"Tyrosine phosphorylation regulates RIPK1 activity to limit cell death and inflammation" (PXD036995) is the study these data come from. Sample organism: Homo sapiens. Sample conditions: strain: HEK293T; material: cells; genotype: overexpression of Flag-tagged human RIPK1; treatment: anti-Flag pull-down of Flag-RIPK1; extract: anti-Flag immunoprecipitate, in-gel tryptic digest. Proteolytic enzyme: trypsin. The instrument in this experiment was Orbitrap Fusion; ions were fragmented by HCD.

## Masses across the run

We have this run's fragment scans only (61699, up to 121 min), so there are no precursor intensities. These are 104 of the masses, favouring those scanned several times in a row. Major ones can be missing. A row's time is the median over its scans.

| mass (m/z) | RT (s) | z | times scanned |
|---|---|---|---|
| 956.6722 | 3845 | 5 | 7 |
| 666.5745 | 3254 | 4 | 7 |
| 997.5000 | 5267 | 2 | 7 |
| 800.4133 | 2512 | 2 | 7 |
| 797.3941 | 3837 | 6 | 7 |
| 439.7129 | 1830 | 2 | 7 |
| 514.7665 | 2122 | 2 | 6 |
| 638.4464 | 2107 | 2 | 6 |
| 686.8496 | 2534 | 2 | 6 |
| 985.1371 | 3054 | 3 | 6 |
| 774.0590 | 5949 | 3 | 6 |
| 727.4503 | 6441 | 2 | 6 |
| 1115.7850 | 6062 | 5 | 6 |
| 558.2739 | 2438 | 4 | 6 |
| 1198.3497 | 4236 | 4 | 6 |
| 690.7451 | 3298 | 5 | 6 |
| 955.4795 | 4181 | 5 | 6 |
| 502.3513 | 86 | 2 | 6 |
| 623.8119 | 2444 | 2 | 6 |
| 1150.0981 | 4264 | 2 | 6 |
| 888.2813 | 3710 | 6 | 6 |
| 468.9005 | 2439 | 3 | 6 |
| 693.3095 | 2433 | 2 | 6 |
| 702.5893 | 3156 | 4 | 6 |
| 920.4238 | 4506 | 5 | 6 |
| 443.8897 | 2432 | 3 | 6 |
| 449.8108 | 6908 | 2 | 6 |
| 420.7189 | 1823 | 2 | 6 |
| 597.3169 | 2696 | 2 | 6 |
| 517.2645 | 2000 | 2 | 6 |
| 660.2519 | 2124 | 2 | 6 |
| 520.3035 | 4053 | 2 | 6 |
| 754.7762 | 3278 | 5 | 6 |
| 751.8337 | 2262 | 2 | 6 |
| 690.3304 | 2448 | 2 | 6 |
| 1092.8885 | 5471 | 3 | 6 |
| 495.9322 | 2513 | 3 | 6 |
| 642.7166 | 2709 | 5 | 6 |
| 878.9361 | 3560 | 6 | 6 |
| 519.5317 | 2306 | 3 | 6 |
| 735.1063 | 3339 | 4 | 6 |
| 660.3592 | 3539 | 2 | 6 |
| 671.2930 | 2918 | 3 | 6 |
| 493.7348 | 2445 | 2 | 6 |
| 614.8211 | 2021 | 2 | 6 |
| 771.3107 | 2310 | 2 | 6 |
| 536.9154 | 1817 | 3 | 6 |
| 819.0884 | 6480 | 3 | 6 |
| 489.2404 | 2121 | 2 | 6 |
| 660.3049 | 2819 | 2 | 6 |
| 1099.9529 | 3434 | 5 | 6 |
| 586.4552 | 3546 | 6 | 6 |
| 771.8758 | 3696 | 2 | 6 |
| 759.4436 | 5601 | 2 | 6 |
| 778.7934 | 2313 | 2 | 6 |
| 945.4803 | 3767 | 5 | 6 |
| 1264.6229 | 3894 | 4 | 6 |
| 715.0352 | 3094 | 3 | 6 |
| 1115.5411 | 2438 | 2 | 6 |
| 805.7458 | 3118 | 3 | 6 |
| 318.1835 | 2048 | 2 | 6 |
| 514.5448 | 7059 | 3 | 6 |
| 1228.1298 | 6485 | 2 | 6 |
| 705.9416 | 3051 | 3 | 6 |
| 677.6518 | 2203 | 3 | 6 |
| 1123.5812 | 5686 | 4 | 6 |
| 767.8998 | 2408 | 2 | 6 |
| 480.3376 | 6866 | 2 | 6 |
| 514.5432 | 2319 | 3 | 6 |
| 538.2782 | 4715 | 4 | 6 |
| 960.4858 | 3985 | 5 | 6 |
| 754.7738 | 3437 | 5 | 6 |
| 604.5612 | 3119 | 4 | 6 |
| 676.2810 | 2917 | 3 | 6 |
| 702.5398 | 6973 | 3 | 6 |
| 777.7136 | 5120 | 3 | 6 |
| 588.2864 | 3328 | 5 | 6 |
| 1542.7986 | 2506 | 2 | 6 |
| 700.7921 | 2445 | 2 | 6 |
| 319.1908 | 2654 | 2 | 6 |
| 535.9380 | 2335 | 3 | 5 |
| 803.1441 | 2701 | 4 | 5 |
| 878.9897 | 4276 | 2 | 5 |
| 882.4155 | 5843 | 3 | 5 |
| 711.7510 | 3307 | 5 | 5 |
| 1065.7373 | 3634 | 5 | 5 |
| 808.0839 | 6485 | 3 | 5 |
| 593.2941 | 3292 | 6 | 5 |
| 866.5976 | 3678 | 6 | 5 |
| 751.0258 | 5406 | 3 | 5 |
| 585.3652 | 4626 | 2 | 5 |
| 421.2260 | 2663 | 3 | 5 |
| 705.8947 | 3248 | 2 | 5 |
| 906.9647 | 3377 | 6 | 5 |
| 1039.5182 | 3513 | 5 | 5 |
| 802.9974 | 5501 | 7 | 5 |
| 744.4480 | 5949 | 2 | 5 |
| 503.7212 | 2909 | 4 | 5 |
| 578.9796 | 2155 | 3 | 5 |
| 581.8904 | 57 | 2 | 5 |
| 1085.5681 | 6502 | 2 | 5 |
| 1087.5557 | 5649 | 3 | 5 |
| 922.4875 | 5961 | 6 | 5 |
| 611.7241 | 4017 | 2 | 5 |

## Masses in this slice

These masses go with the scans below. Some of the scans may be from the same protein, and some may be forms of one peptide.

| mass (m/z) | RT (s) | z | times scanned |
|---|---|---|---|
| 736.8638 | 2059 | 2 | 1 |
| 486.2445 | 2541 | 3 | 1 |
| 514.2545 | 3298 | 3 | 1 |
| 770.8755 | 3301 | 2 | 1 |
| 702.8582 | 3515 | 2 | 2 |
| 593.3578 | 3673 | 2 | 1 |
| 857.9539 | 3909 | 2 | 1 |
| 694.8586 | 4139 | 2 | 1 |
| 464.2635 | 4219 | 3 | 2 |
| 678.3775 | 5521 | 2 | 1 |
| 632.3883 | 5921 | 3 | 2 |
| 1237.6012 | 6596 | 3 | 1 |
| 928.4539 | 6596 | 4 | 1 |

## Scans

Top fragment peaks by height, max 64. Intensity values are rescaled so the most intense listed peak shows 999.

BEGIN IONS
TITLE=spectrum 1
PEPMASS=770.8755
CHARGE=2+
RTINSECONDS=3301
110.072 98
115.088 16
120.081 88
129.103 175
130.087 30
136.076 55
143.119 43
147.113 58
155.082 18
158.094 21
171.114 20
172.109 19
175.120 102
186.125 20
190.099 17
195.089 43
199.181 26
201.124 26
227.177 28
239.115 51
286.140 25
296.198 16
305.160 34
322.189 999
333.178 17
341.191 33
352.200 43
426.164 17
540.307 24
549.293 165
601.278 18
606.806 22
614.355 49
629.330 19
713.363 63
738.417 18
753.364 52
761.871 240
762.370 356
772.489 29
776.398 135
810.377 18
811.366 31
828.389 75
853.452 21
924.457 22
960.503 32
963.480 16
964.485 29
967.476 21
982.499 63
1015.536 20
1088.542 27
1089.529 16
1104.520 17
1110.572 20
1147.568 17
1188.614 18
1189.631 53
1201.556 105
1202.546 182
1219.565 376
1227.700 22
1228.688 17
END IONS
Labelled peaks:
175.120  y1
322.189  y2
549.293  y8 2+
606.806  y9 2+
713.363  b6
828.389  b7
1219.565  b10
158.094  y1-NH3
305.160  y2-NH3
967.476  y7-NH3
426.164  b4-H2O
810.377  b7-H2O
811.366  b7-NH3
1201.556  b10-H2O
1202.546  b10-NH3
601.278  b10-H2O 2+
172.109  a2
761.871  p-H2O 2+
762.370  p-NH3 2+
120.081  immonium F
136.076  immonium Y
Proposed sequence: QAEDIRDIYDFR (0.99)
From: Calcium/calmodulin-dependent protein kinase type 1 (CAMK1, Q14012)

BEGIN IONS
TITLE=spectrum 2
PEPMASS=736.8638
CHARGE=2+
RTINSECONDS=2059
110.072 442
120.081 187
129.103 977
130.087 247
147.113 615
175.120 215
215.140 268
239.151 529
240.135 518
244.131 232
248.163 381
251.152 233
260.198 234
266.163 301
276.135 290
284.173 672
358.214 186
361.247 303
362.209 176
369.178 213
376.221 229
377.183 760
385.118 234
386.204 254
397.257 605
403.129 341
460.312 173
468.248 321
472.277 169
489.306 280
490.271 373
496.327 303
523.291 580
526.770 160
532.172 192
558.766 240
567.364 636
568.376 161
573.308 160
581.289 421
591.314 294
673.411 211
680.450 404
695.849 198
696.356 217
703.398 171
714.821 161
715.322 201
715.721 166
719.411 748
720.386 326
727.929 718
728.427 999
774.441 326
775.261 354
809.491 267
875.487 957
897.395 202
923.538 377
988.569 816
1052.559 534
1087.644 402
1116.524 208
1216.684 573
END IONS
Labelled peaks:
147.113  y1
284.173  y2
397.257  y3
496.327  y4
567.364  y5
680.450  y6
809.491  y7
923.538  y8
129.103  y1-H2O
130.087  y1-NH3
266.163  y2-H2O
403.129  b4-H2O
532.172  b5-H2O
775.261  b7-H2O
110.072  immonium H
Proposed sequence: EGSM[Oxidation]ENEIAVLHK (0.99)
From: Calcium/calmodulin-dependent protein kinase type 1 (CAMK1, Q14012)

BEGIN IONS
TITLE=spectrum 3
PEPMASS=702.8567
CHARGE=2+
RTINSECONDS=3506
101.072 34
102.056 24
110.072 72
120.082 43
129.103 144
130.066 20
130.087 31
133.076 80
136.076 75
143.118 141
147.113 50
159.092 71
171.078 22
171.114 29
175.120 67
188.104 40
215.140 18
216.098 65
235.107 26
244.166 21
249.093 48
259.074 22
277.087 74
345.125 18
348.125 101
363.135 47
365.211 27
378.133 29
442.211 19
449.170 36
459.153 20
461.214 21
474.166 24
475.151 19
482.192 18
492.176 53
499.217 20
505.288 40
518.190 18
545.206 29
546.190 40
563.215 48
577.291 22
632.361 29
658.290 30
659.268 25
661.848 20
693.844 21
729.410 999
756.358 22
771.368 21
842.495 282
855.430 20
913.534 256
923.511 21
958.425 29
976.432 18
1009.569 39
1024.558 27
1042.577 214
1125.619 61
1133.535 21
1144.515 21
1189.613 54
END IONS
Labelled peaks:
175.120  y1
632.361  y5
729.410  y6
365.211  y6 2+
842.495  y7
913.534  y8
1042.577  y9
1189.613  y10
216.098  b2
363.135  b3
492.176  b4
563.215  b5
1024.558  y9-H2O
1125.619  y10-CH4SO
345.125  b3-H2O
474.166  b4-H2O
475.151  b4-NH3
499.217  b5-CH4SO
545.206  b5-H2O
546.190  b5-NH3
658.290  b6-H2O
659.268  b6-NH3
188.104  a2
693.844  p-H2O 2+
249.093  internal TM[Oxidation]
259.074  internal M[Oxidation]E-H2O
277.087  internal M[Oxidation]E
348.125  internal M[Oxidation]EA
378.133  internal TM[Oxidation]E
442.211  internal LPAC[Carbamidomethyl]
449.170  internal TM[Oxidation]EA
102.056  immonium E
Proposed sequence: NTM[Oxidation]EALPAC[Carbamidomethyl]LLR (0.99)
From: Thymidine kinase, cytosolic (TK1, P04183)

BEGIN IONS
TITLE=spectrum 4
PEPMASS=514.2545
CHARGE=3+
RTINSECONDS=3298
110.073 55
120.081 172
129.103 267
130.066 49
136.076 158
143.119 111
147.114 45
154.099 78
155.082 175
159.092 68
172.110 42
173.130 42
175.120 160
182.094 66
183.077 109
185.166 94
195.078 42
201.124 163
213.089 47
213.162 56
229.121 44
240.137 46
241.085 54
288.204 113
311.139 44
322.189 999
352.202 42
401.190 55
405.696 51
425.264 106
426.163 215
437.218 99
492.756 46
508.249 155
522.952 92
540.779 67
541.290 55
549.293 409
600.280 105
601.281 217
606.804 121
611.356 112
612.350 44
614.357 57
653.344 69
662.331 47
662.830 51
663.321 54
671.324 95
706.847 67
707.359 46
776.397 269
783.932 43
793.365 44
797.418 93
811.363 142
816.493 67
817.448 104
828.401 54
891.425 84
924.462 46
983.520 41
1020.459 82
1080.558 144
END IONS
The same neutral mass as scan 1, in a different charge state and at about the same time. Recurring here: that scan's b7, y1, y2, y8 2+ and y9 2+.
Labelled peaks:
175.120  y1
322.189  y2
437.218  y3
600.280  y4
492.756  y7 2+
549.293  y8 2+
606.804  y9 2+
671.324  y10 2+
706.847  y11 2+
828.401  b7
1080.558  y8-NH3
540.779  y8-NH3 2+
662.331  y10-H2O 2+
182.094  b2-H2O
183.077  b2-NH3
311.139  b3-H2O
426.163  b4-H2O
811.363  b7-NH3
405.696  b7-H2O 2+
601.281  b10-H2O 2+
172.110  a2
508.249  p-H2O 3+
201.124  internal DI-CO
229.121  internal DI
120.081  immonium F
136.076  immonium Y
662.830  y10-H2O 2+ M+1
Proposed sequence: QAEDIRDIYDFR (0.99)
From: Calcium/calmodulin-dependent protein kinase type 1 (CAMK1, Q14012)

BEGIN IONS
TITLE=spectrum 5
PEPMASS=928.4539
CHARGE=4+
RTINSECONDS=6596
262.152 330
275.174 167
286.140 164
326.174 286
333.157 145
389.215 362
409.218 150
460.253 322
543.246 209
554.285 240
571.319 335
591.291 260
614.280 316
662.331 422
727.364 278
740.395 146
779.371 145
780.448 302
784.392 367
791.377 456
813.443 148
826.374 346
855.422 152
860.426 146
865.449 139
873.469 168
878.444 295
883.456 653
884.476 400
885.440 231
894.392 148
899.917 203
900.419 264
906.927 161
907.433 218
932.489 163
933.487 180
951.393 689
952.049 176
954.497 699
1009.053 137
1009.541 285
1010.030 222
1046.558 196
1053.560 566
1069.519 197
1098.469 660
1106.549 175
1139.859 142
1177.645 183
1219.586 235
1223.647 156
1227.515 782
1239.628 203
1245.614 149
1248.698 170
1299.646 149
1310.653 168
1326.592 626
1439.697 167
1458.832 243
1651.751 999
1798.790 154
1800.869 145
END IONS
Labelled peaks:
275.174  y3
389.215  y4
460.253  y5
591.291  y6
662.331  y7
791.377  y8
951.393  y9
1098.469  y10
1227.515  y11
1326.592  y12
1651.751  y15
826.374  y15 2+
1798.790  y16
899.917  y16 2+
286.140  b3
543.246  b5
614.280  b6
727.364  b7
784.392  b8
883.456  b9
954.497  b10
1053.560  b11
1223.647  b13
865.449  b9-H2O
326.174  internal PDI
333.157  internal GQF
554.285  internal PDIVE
900.419  y16 2+ M+1
Proposed sequence: DVAQEALGVAVIGIDEGQFFPDIVEFC[Carbamidomethyl]EAMANAGK (0.99)
From: Thymidine kinase, cytosolic (TK1, P04183)

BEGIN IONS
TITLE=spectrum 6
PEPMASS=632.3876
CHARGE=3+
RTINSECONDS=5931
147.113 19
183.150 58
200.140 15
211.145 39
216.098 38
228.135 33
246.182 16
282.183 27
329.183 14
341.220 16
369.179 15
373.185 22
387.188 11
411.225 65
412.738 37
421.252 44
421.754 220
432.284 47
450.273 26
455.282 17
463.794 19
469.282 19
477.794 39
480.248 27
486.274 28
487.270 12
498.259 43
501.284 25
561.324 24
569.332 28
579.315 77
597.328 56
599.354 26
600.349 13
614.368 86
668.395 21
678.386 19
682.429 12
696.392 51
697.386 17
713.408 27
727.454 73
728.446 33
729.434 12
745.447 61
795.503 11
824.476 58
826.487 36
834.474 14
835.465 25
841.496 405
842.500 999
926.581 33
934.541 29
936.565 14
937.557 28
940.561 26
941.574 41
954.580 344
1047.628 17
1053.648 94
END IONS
Labelled peaks:
147.113  y1
246.182  y2
432.284  y4
561.324  y5
745.447  y7
842.500  y8
421.754  y8 2+
941.574  y9
501.284  b5
614.368  b6
727.454  b7
841.496  b8
421.252  b8 2+
954.580  b9
477.794  b9 2+
1053.648  b10
824.476  b8-NH3
412.738  b8-NH3 2+
936.565  b9-H2O
937.557  b9-NH3
469.282  b9-NH3 2+
926.581  a9
183.150  internal PL-CO
200.140  internal LN-CO
211.145  internal PL
228.135  internal LN
282.183  internal PLA
341.220  internal ILN
387.188  internal AESV
411.225  internal PLAE
486.274  internal PFGAI
498.259  internal PLAES
597.328  internal PLAESV
599.354  internal PFGAIL
Proposed sequence: KPFGAILNLVPLAESVVK (0.99)
From: Thymidine kinase, cytosolic (TK1, P04183)

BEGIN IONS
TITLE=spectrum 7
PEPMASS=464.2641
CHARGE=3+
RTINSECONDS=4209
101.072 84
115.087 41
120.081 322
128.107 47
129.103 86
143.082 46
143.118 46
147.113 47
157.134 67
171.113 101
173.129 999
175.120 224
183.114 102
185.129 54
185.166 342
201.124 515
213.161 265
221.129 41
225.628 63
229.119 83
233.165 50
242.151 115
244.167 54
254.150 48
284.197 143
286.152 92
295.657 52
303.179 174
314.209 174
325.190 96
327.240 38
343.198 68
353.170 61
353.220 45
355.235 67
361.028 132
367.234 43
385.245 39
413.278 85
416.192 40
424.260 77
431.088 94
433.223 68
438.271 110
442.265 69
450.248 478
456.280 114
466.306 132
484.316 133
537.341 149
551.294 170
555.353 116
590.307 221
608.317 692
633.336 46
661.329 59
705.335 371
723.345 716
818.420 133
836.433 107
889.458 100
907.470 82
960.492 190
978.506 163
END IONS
Labelled peaks:
175.120  y1
303.179  y2
450.248  y3
225.628  y3 2+
551.294  y4
608.317  y5
723.345  y6
836.433  y7
907.470  y8
978.506  y9
201.124  b2
314.209  b3
413.278  b4
484.316  b5
555.353  b6
286.152  y2-NH3
433.223  y3-NH3
590.307  y5-H2O
295.657  y5-H2O 2+
705.335  y6-H2O
353.170  y6-H2O 2+
818.420  y7-H2O
889.458  y8-H2O
960.492  y9-H2O
183.114  b2-H2O
466.306  b5-H2O
537.341  b6-H2O
173.129  a2
115.087  internal AA-CO
143.082  internal AA
143.118  internal VA-CO
157.134  internal AL-CO
171.113  internal VA
185.129  internal AL
185.166  internal VI-CO
213.161  internal VI
229.119  internal LD
242.151  internal VAA
284.197  internal IVA
355.235  internal IVAA
101.072  immonium Q
120.081  immonium F
Proposed sequence: TVIVAALDGTFQR (0.99)
From: Thymidine kinase, cytosolic (TK1, P04183)

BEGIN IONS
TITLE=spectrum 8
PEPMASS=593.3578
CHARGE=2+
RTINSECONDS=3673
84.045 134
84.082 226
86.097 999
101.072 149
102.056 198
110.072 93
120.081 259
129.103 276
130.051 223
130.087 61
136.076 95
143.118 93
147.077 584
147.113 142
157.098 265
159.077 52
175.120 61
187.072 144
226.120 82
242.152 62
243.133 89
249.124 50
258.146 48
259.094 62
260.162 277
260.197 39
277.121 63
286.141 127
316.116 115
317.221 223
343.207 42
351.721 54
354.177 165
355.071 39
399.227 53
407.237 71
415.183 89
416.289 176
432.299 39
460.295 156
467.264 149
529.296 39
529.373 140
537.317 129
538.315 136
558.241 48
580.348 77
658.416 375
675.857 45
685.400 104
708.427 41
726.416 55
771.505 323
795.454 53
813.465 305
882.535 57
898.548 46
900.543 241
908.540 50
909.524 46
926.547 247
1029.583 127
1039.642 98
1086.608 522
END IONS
Labelled peaks:
147.077  y1
260.162  y2
726.416  y6
460.295  b4
685.400  b6
343.207  b6 2+
813.465  b7
407.237  b7 2+
926.547  b8
1039.642  b9
130.051  y1-NH3
242.152  y2-H2O
243.133  y2-NH3
795.454  b7-H2O
908.540  b8-H2O
909.524  b8-NH3
432.299  a4
898.548  a8
354.177  internal PQQ
467.264  internal PQQI
580.348  internal PQQIL
84.045  immonium Q-NH3
84.082  immonium K-NH3
86.097  immonium L/I
101.072  immonium Q
120.081  immonium F
Proposed sequence: KLFAPQQILQ (0.99)
From: Thymidine kinase, cytosolic (TK1, P04183)

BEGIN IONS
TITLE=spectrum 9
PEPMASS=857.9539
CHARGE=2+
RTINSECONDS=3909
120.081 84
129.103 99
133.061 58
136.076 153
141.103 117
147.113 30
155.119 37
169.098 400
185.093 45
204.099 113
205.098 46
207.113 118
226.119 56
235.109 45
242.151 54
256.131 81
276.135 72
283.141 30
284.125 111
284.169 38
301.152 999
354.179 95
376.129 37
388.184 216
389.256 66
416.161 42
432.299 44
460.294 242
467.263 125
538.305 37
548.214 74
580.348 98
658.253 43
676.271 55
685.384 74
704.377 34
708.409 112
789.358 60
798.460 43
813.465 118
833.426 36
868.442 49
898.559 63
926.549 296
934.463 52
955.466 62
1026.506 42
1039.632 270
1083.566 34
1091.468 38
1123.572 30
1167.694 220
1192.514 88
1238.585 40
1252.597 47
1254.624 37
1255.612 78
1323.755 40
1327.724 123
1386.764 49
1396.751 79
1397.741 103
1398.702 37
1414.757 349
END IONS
Relative to scan 8, the neutral mass is about 529.19 Da heavier. Recurring here: that scan's b4, b7, b8 and b9. Moved by the same mass: that scan's y1 to 676.271 (y6 here), y2 to 789.358 (y7 here), y6 to 1255.612 (y11 here).
Labelled peaks:
133.061  y1
204.099  y2
301.152  y3
388.184  y4
548.214  y5
676.271  y6
789.358  y7
1255.612  y11
389.256  b3
460.294  b4
813.465  b7
926.549  b8
1039.632  b9
1167.694  b10
1327.724  b11
1414.757  b12
283.141  y3-H2O
284.125  y3-NH3
1238.585  y11-NH3
1396.751  b12-H2O
1397.741  b12-NH3
432.299  a4
898.559  a8
1386.764  a12
141.103  internal AP-CO
169.098  internal AP
185.093  internal SP
226.119  internal PQ
242.151  internal QI
256.131  internal SPA
354.179  internal PQQ
376.129  internal QC[Carbamidomethyl]S
416.161  internal C[Carbamidomethyl]SPA
467.263  internal PQQI
580.348  internal PQQIL
708.409  internal PQQILQ
120.081  immonium F
Proposed sequence: KLFAPQQILQC[Carbamidomethyl]SPAN (0.99)
From: Thymidine kinase, cytosolic (TK1, P04183)

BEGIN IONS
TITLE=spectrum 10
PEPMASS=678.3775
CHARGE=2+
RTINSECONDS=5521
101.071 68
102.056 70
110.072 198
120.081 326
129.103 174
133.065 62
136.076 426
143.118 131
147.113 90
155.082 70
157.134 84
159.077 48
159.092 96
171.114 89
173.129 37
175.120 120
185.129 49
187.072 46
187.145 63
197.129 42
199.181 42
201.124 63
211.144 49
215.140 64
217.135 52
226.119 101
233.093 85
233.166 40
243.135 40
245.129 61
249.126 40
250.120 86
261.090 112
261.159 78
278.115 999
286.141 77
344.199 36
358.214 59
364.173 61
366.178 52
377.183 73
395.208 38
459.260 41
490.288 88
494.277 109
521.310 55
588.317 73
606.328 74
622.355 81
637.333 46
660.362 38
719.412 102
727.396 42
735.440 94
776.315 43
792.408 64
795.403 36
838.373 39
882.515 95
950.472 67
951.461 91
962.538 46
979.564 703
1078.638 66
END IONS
Labelled peaks:
147.113  y1
261.159  y2
521.310  y4
622.355  y5
735.440  y6
882.515  y7
979.564  y8
490.288  y8 2+
1078.638  y9
278.115  b2
377.183  b3
129.103  y1-H2O
962.538  y8-NH3
261.090  b2-NH3
250.120  a2
187.145  internal LT-CO
197.129  internal VP
215.140  internal LT
217.135  internal PF-CO
245.129  internal PF
249.126  internal TF
344.199  internal VPF
358.214  internal PFL
459.260  internal PFLT
606.328  internal PFLTF
719.412  internal PFLTFI
120.081  immonium F
136.076  immonium Y
Proposed sequence: YNVPFLTFINK (0.99)
From: Elongation factor G, mitochondrial (GFM1, Q96RP9)

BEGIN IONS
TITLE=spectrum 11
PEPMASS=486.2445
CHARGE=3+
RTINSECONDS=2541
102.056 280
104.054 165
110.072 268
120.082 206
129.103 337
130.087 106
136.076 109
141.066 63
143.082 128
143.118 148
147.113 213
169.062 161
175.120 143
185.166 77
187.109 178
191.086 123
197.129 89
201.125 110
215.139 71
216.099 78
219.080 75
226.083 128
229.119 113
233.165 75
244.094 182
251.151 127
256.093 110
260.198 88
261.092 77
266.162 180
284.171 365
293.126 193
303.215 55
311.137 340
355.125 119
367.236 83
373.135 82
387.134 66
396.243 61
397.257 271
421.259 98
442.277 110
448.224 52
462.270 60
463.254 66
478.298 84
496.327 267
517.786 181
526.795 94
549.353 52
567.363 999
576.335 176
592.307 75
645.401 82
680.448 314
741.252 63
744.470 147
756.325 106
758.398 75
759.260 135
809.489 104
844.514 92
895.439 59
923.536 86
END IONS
Relative to scan 2, this peptide measures about 16.00 Da lighter. Recurring here: that scan's y1, y2, y3, y4, y5, y6, y7 and y8.
Labelled peaks:
147.113  y1
284.171  y2
397.257  y3
496.327  y4
567.363  y5
680.448  y6
809.489  y7
923.536  y8
462.270  y8 2+
526.795  y9 2+
592.307  y10 2+
129.103  y1-H2O
130.087  y1-NH3
266.162  y2-H2O
396.243  y7-H2O 2+
517.786  y9-H2O 2+
169.062  b2-H2O
256.093  b3-H2O
387.134  b4-H2O
759.260  b7-H2O
102.056  a1
191.086  internal SM-CO
216.099  internal EN-CO
219.080  internal SM
226.083  internal EN-H2O
244.094  internal EN
251.151  internal LH
261.092  internal ME
355.125  internal ENE-H2O
373.135  internal ENE
421.259  internal AVLH
104.054  immonium M
110.072  immonium H
Proposed sequence: EGSMENEIAVLHK (0.99)
From: Calcium/calmodulin-dependent protein kinase type 1 (CAMK1, Q14012)

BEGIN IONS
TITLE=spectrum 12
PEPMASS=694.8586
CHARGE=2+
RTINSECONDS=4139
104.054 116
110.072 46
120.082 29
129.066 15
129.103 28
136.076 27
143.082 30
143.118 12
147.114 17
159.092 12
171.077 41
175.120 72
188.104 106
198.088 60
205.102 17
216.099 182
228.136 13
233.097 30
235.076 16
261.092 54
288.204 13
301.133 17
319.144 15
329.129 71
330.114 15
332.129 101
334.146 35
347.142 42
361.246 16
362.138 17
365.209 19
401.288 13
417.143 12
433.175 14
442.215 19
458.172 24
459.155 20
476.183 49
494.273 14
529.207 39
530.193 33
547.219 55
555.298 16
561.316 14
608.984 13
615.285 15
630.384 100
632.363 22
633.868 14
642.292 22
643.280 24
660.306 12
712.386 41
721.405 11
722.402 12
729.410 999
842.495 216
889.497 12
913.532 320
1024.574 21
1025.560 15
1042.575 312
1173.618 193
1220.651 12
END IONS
Compared with scan 3, this peptide measures about 16.00 Da lighter. Recurring here: that scan's b2, y1, y5, y6, y6 2+, y7, y8 and y9. Shifted by that mass: scan 3's b3 to 347.142, b4 to 476.183, b5 to 547.219, y10 to 1173.618.
Labelled peaks:
175.120  y1
288.204  y2
401.288  y3
561.316  y4
632.363  y5
729.410  y6
365.209  y6 2+
842.495  y7
913.532  y8
1042.575  y9
1173.618  y10
216.099  b2
347.142  b3
476.183  b4
547.219  b5
660.306  b6
712.386  y6-NH3
1024.574  y9-H2O
198.088  b2-H2O
329.129  b3-H2O
330.114  b3-NH3
458.172  b4-H2O
459.155  b4-NH3
529.207  b5-H2O
530.193  b5-NH3
642.292  b6-H2O
643.280  b6-NH3
188.104  a2
319.144  a3
205.102  internal TM-CO
233.097  internal TM
261.092  internal ME
332.129  internal MEA
362.138  internal TME
433.175  internal TMEA
442.215  internal LPAC[Carbamidomethyl]
555.298  internal PAC[Carbamidomethyl]LL
104.054  immonium M
Proposed sequence: NTMEALPAC[Carbamidomethyl]LLR (0.99)
From: Thymidine kinase, cytosolic (TK1, P04183)

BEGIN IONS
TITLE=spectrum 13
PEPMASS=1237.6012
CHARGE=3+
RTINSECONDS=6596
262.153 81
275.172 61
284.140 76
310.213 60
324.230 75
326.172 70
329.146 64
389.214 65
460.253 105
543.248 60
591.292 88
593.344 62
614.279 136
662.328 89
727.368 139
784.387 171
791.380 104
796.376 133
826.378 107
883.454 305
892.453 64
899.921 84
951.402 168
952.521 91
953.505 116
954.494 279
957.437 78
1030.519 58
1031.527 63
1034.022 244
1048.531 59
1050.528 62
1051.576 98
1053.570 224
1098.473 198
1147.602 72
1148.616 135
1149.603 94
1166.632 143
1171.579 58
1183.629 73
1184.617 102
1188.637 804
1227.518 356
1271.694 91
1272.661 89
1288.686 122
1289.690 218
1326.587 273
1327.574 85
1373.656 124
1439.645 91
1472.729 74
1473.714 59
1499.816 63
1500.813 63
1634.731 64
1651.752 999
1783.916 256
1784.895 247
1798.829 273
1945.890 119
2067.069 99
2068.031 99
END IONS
Same neutral mass as scan 5, in a different charge state and at about the same time. Shared peaks include that scan's y9, y10, y11, y12, y15, y15 2+, y16 and y16 2+.
Labelled peaks:
275.172  y3
389.214  y4
460.253  y5
591.292  y6
662.328  y7
791.380  y8
951.402  y9
1098.473  y10
1227.518  y11
1326.587  y12
1439.645  y13
1651.752  y15
826.378  y15 2+
1798.829  y16
899.921  y16 2+
1945.890  y17
543.248  b5
614.279  b6
727.368  b7
784.387  b8
883.454  b9
954.494  b10
1053.570  b11
1166.632  b12
1634.731  y15-NH3
1148.616  b12-H2O
1149.603  b12-NH3
326.172  internal PDI
329.146  internal AQE
Proposed sequence: DVAQEALGVAVIGIDEGQFFPDIVEFC[Carbamidomethyl]EAMANAGK (0.99)
From: Thymidine kinase, cytosolic (TK1, P04183)

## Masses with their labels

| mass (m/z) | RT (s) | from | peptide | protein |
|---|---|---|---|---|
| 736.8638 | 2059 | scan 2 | EGSM[Oxidation]ENEIAVLHK | CAMK1 |
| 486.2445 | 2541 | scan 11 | EGSMENEIAVLHK | CAMK1 |
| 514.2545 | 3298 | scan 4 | QAEDIRDIYDFR | CAMK1 |
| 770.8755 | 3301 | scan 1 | QAEDIRDIYDFR | CAMK1 |
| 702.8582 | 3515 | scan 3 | NTM[Oxidation]EALPAC[Carbamidomethyl]LLR | TK1 |
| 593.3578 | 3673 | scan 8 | KLFAPQQILQ | TK1 |
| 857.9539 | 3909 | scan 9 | KLFAPQQILQC[Carbamidomethyl]SPAN | TK1 |
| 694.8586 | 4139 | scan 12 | NTMEALPAC[Carbamidomethyl]LLR | TK1 |
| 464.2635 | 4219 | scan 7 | TVIVAALDGTFQR | TK1 |
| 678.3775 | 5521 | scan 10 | YNVPFLTFINK | GFM1 |
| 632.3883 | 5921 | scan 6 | KPFGAILNLVPLAESVVK | TK1 |
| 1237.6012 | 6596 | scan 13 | DVAQEALGVAVIGIDEGQFFPDIVEFC[Carbamidomethyl]EAMANAGK | TK1 |
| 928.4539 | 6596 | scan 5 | DVAQEALGVAVIGIDEGQFFPDIVEFC[Carbamidomethyl]EAMANAGK | TK1 |

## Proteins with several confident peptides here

- Scans 1, 2, 4 and 11: 2 peptides of Calcium/calmodulin-dependent protein kinase type 1 (CAMK1, Q14012). These scans cover residues 12-23 and 60-72 of its 370 residues.
- Scans 3, 5, 6, 7, 8, 9, 12 and 13: 6 peptides of Thymidine kinase, cytosolic (TK1, P04183). These scans cover residues 71-148 and 220-234 of its 234 residues.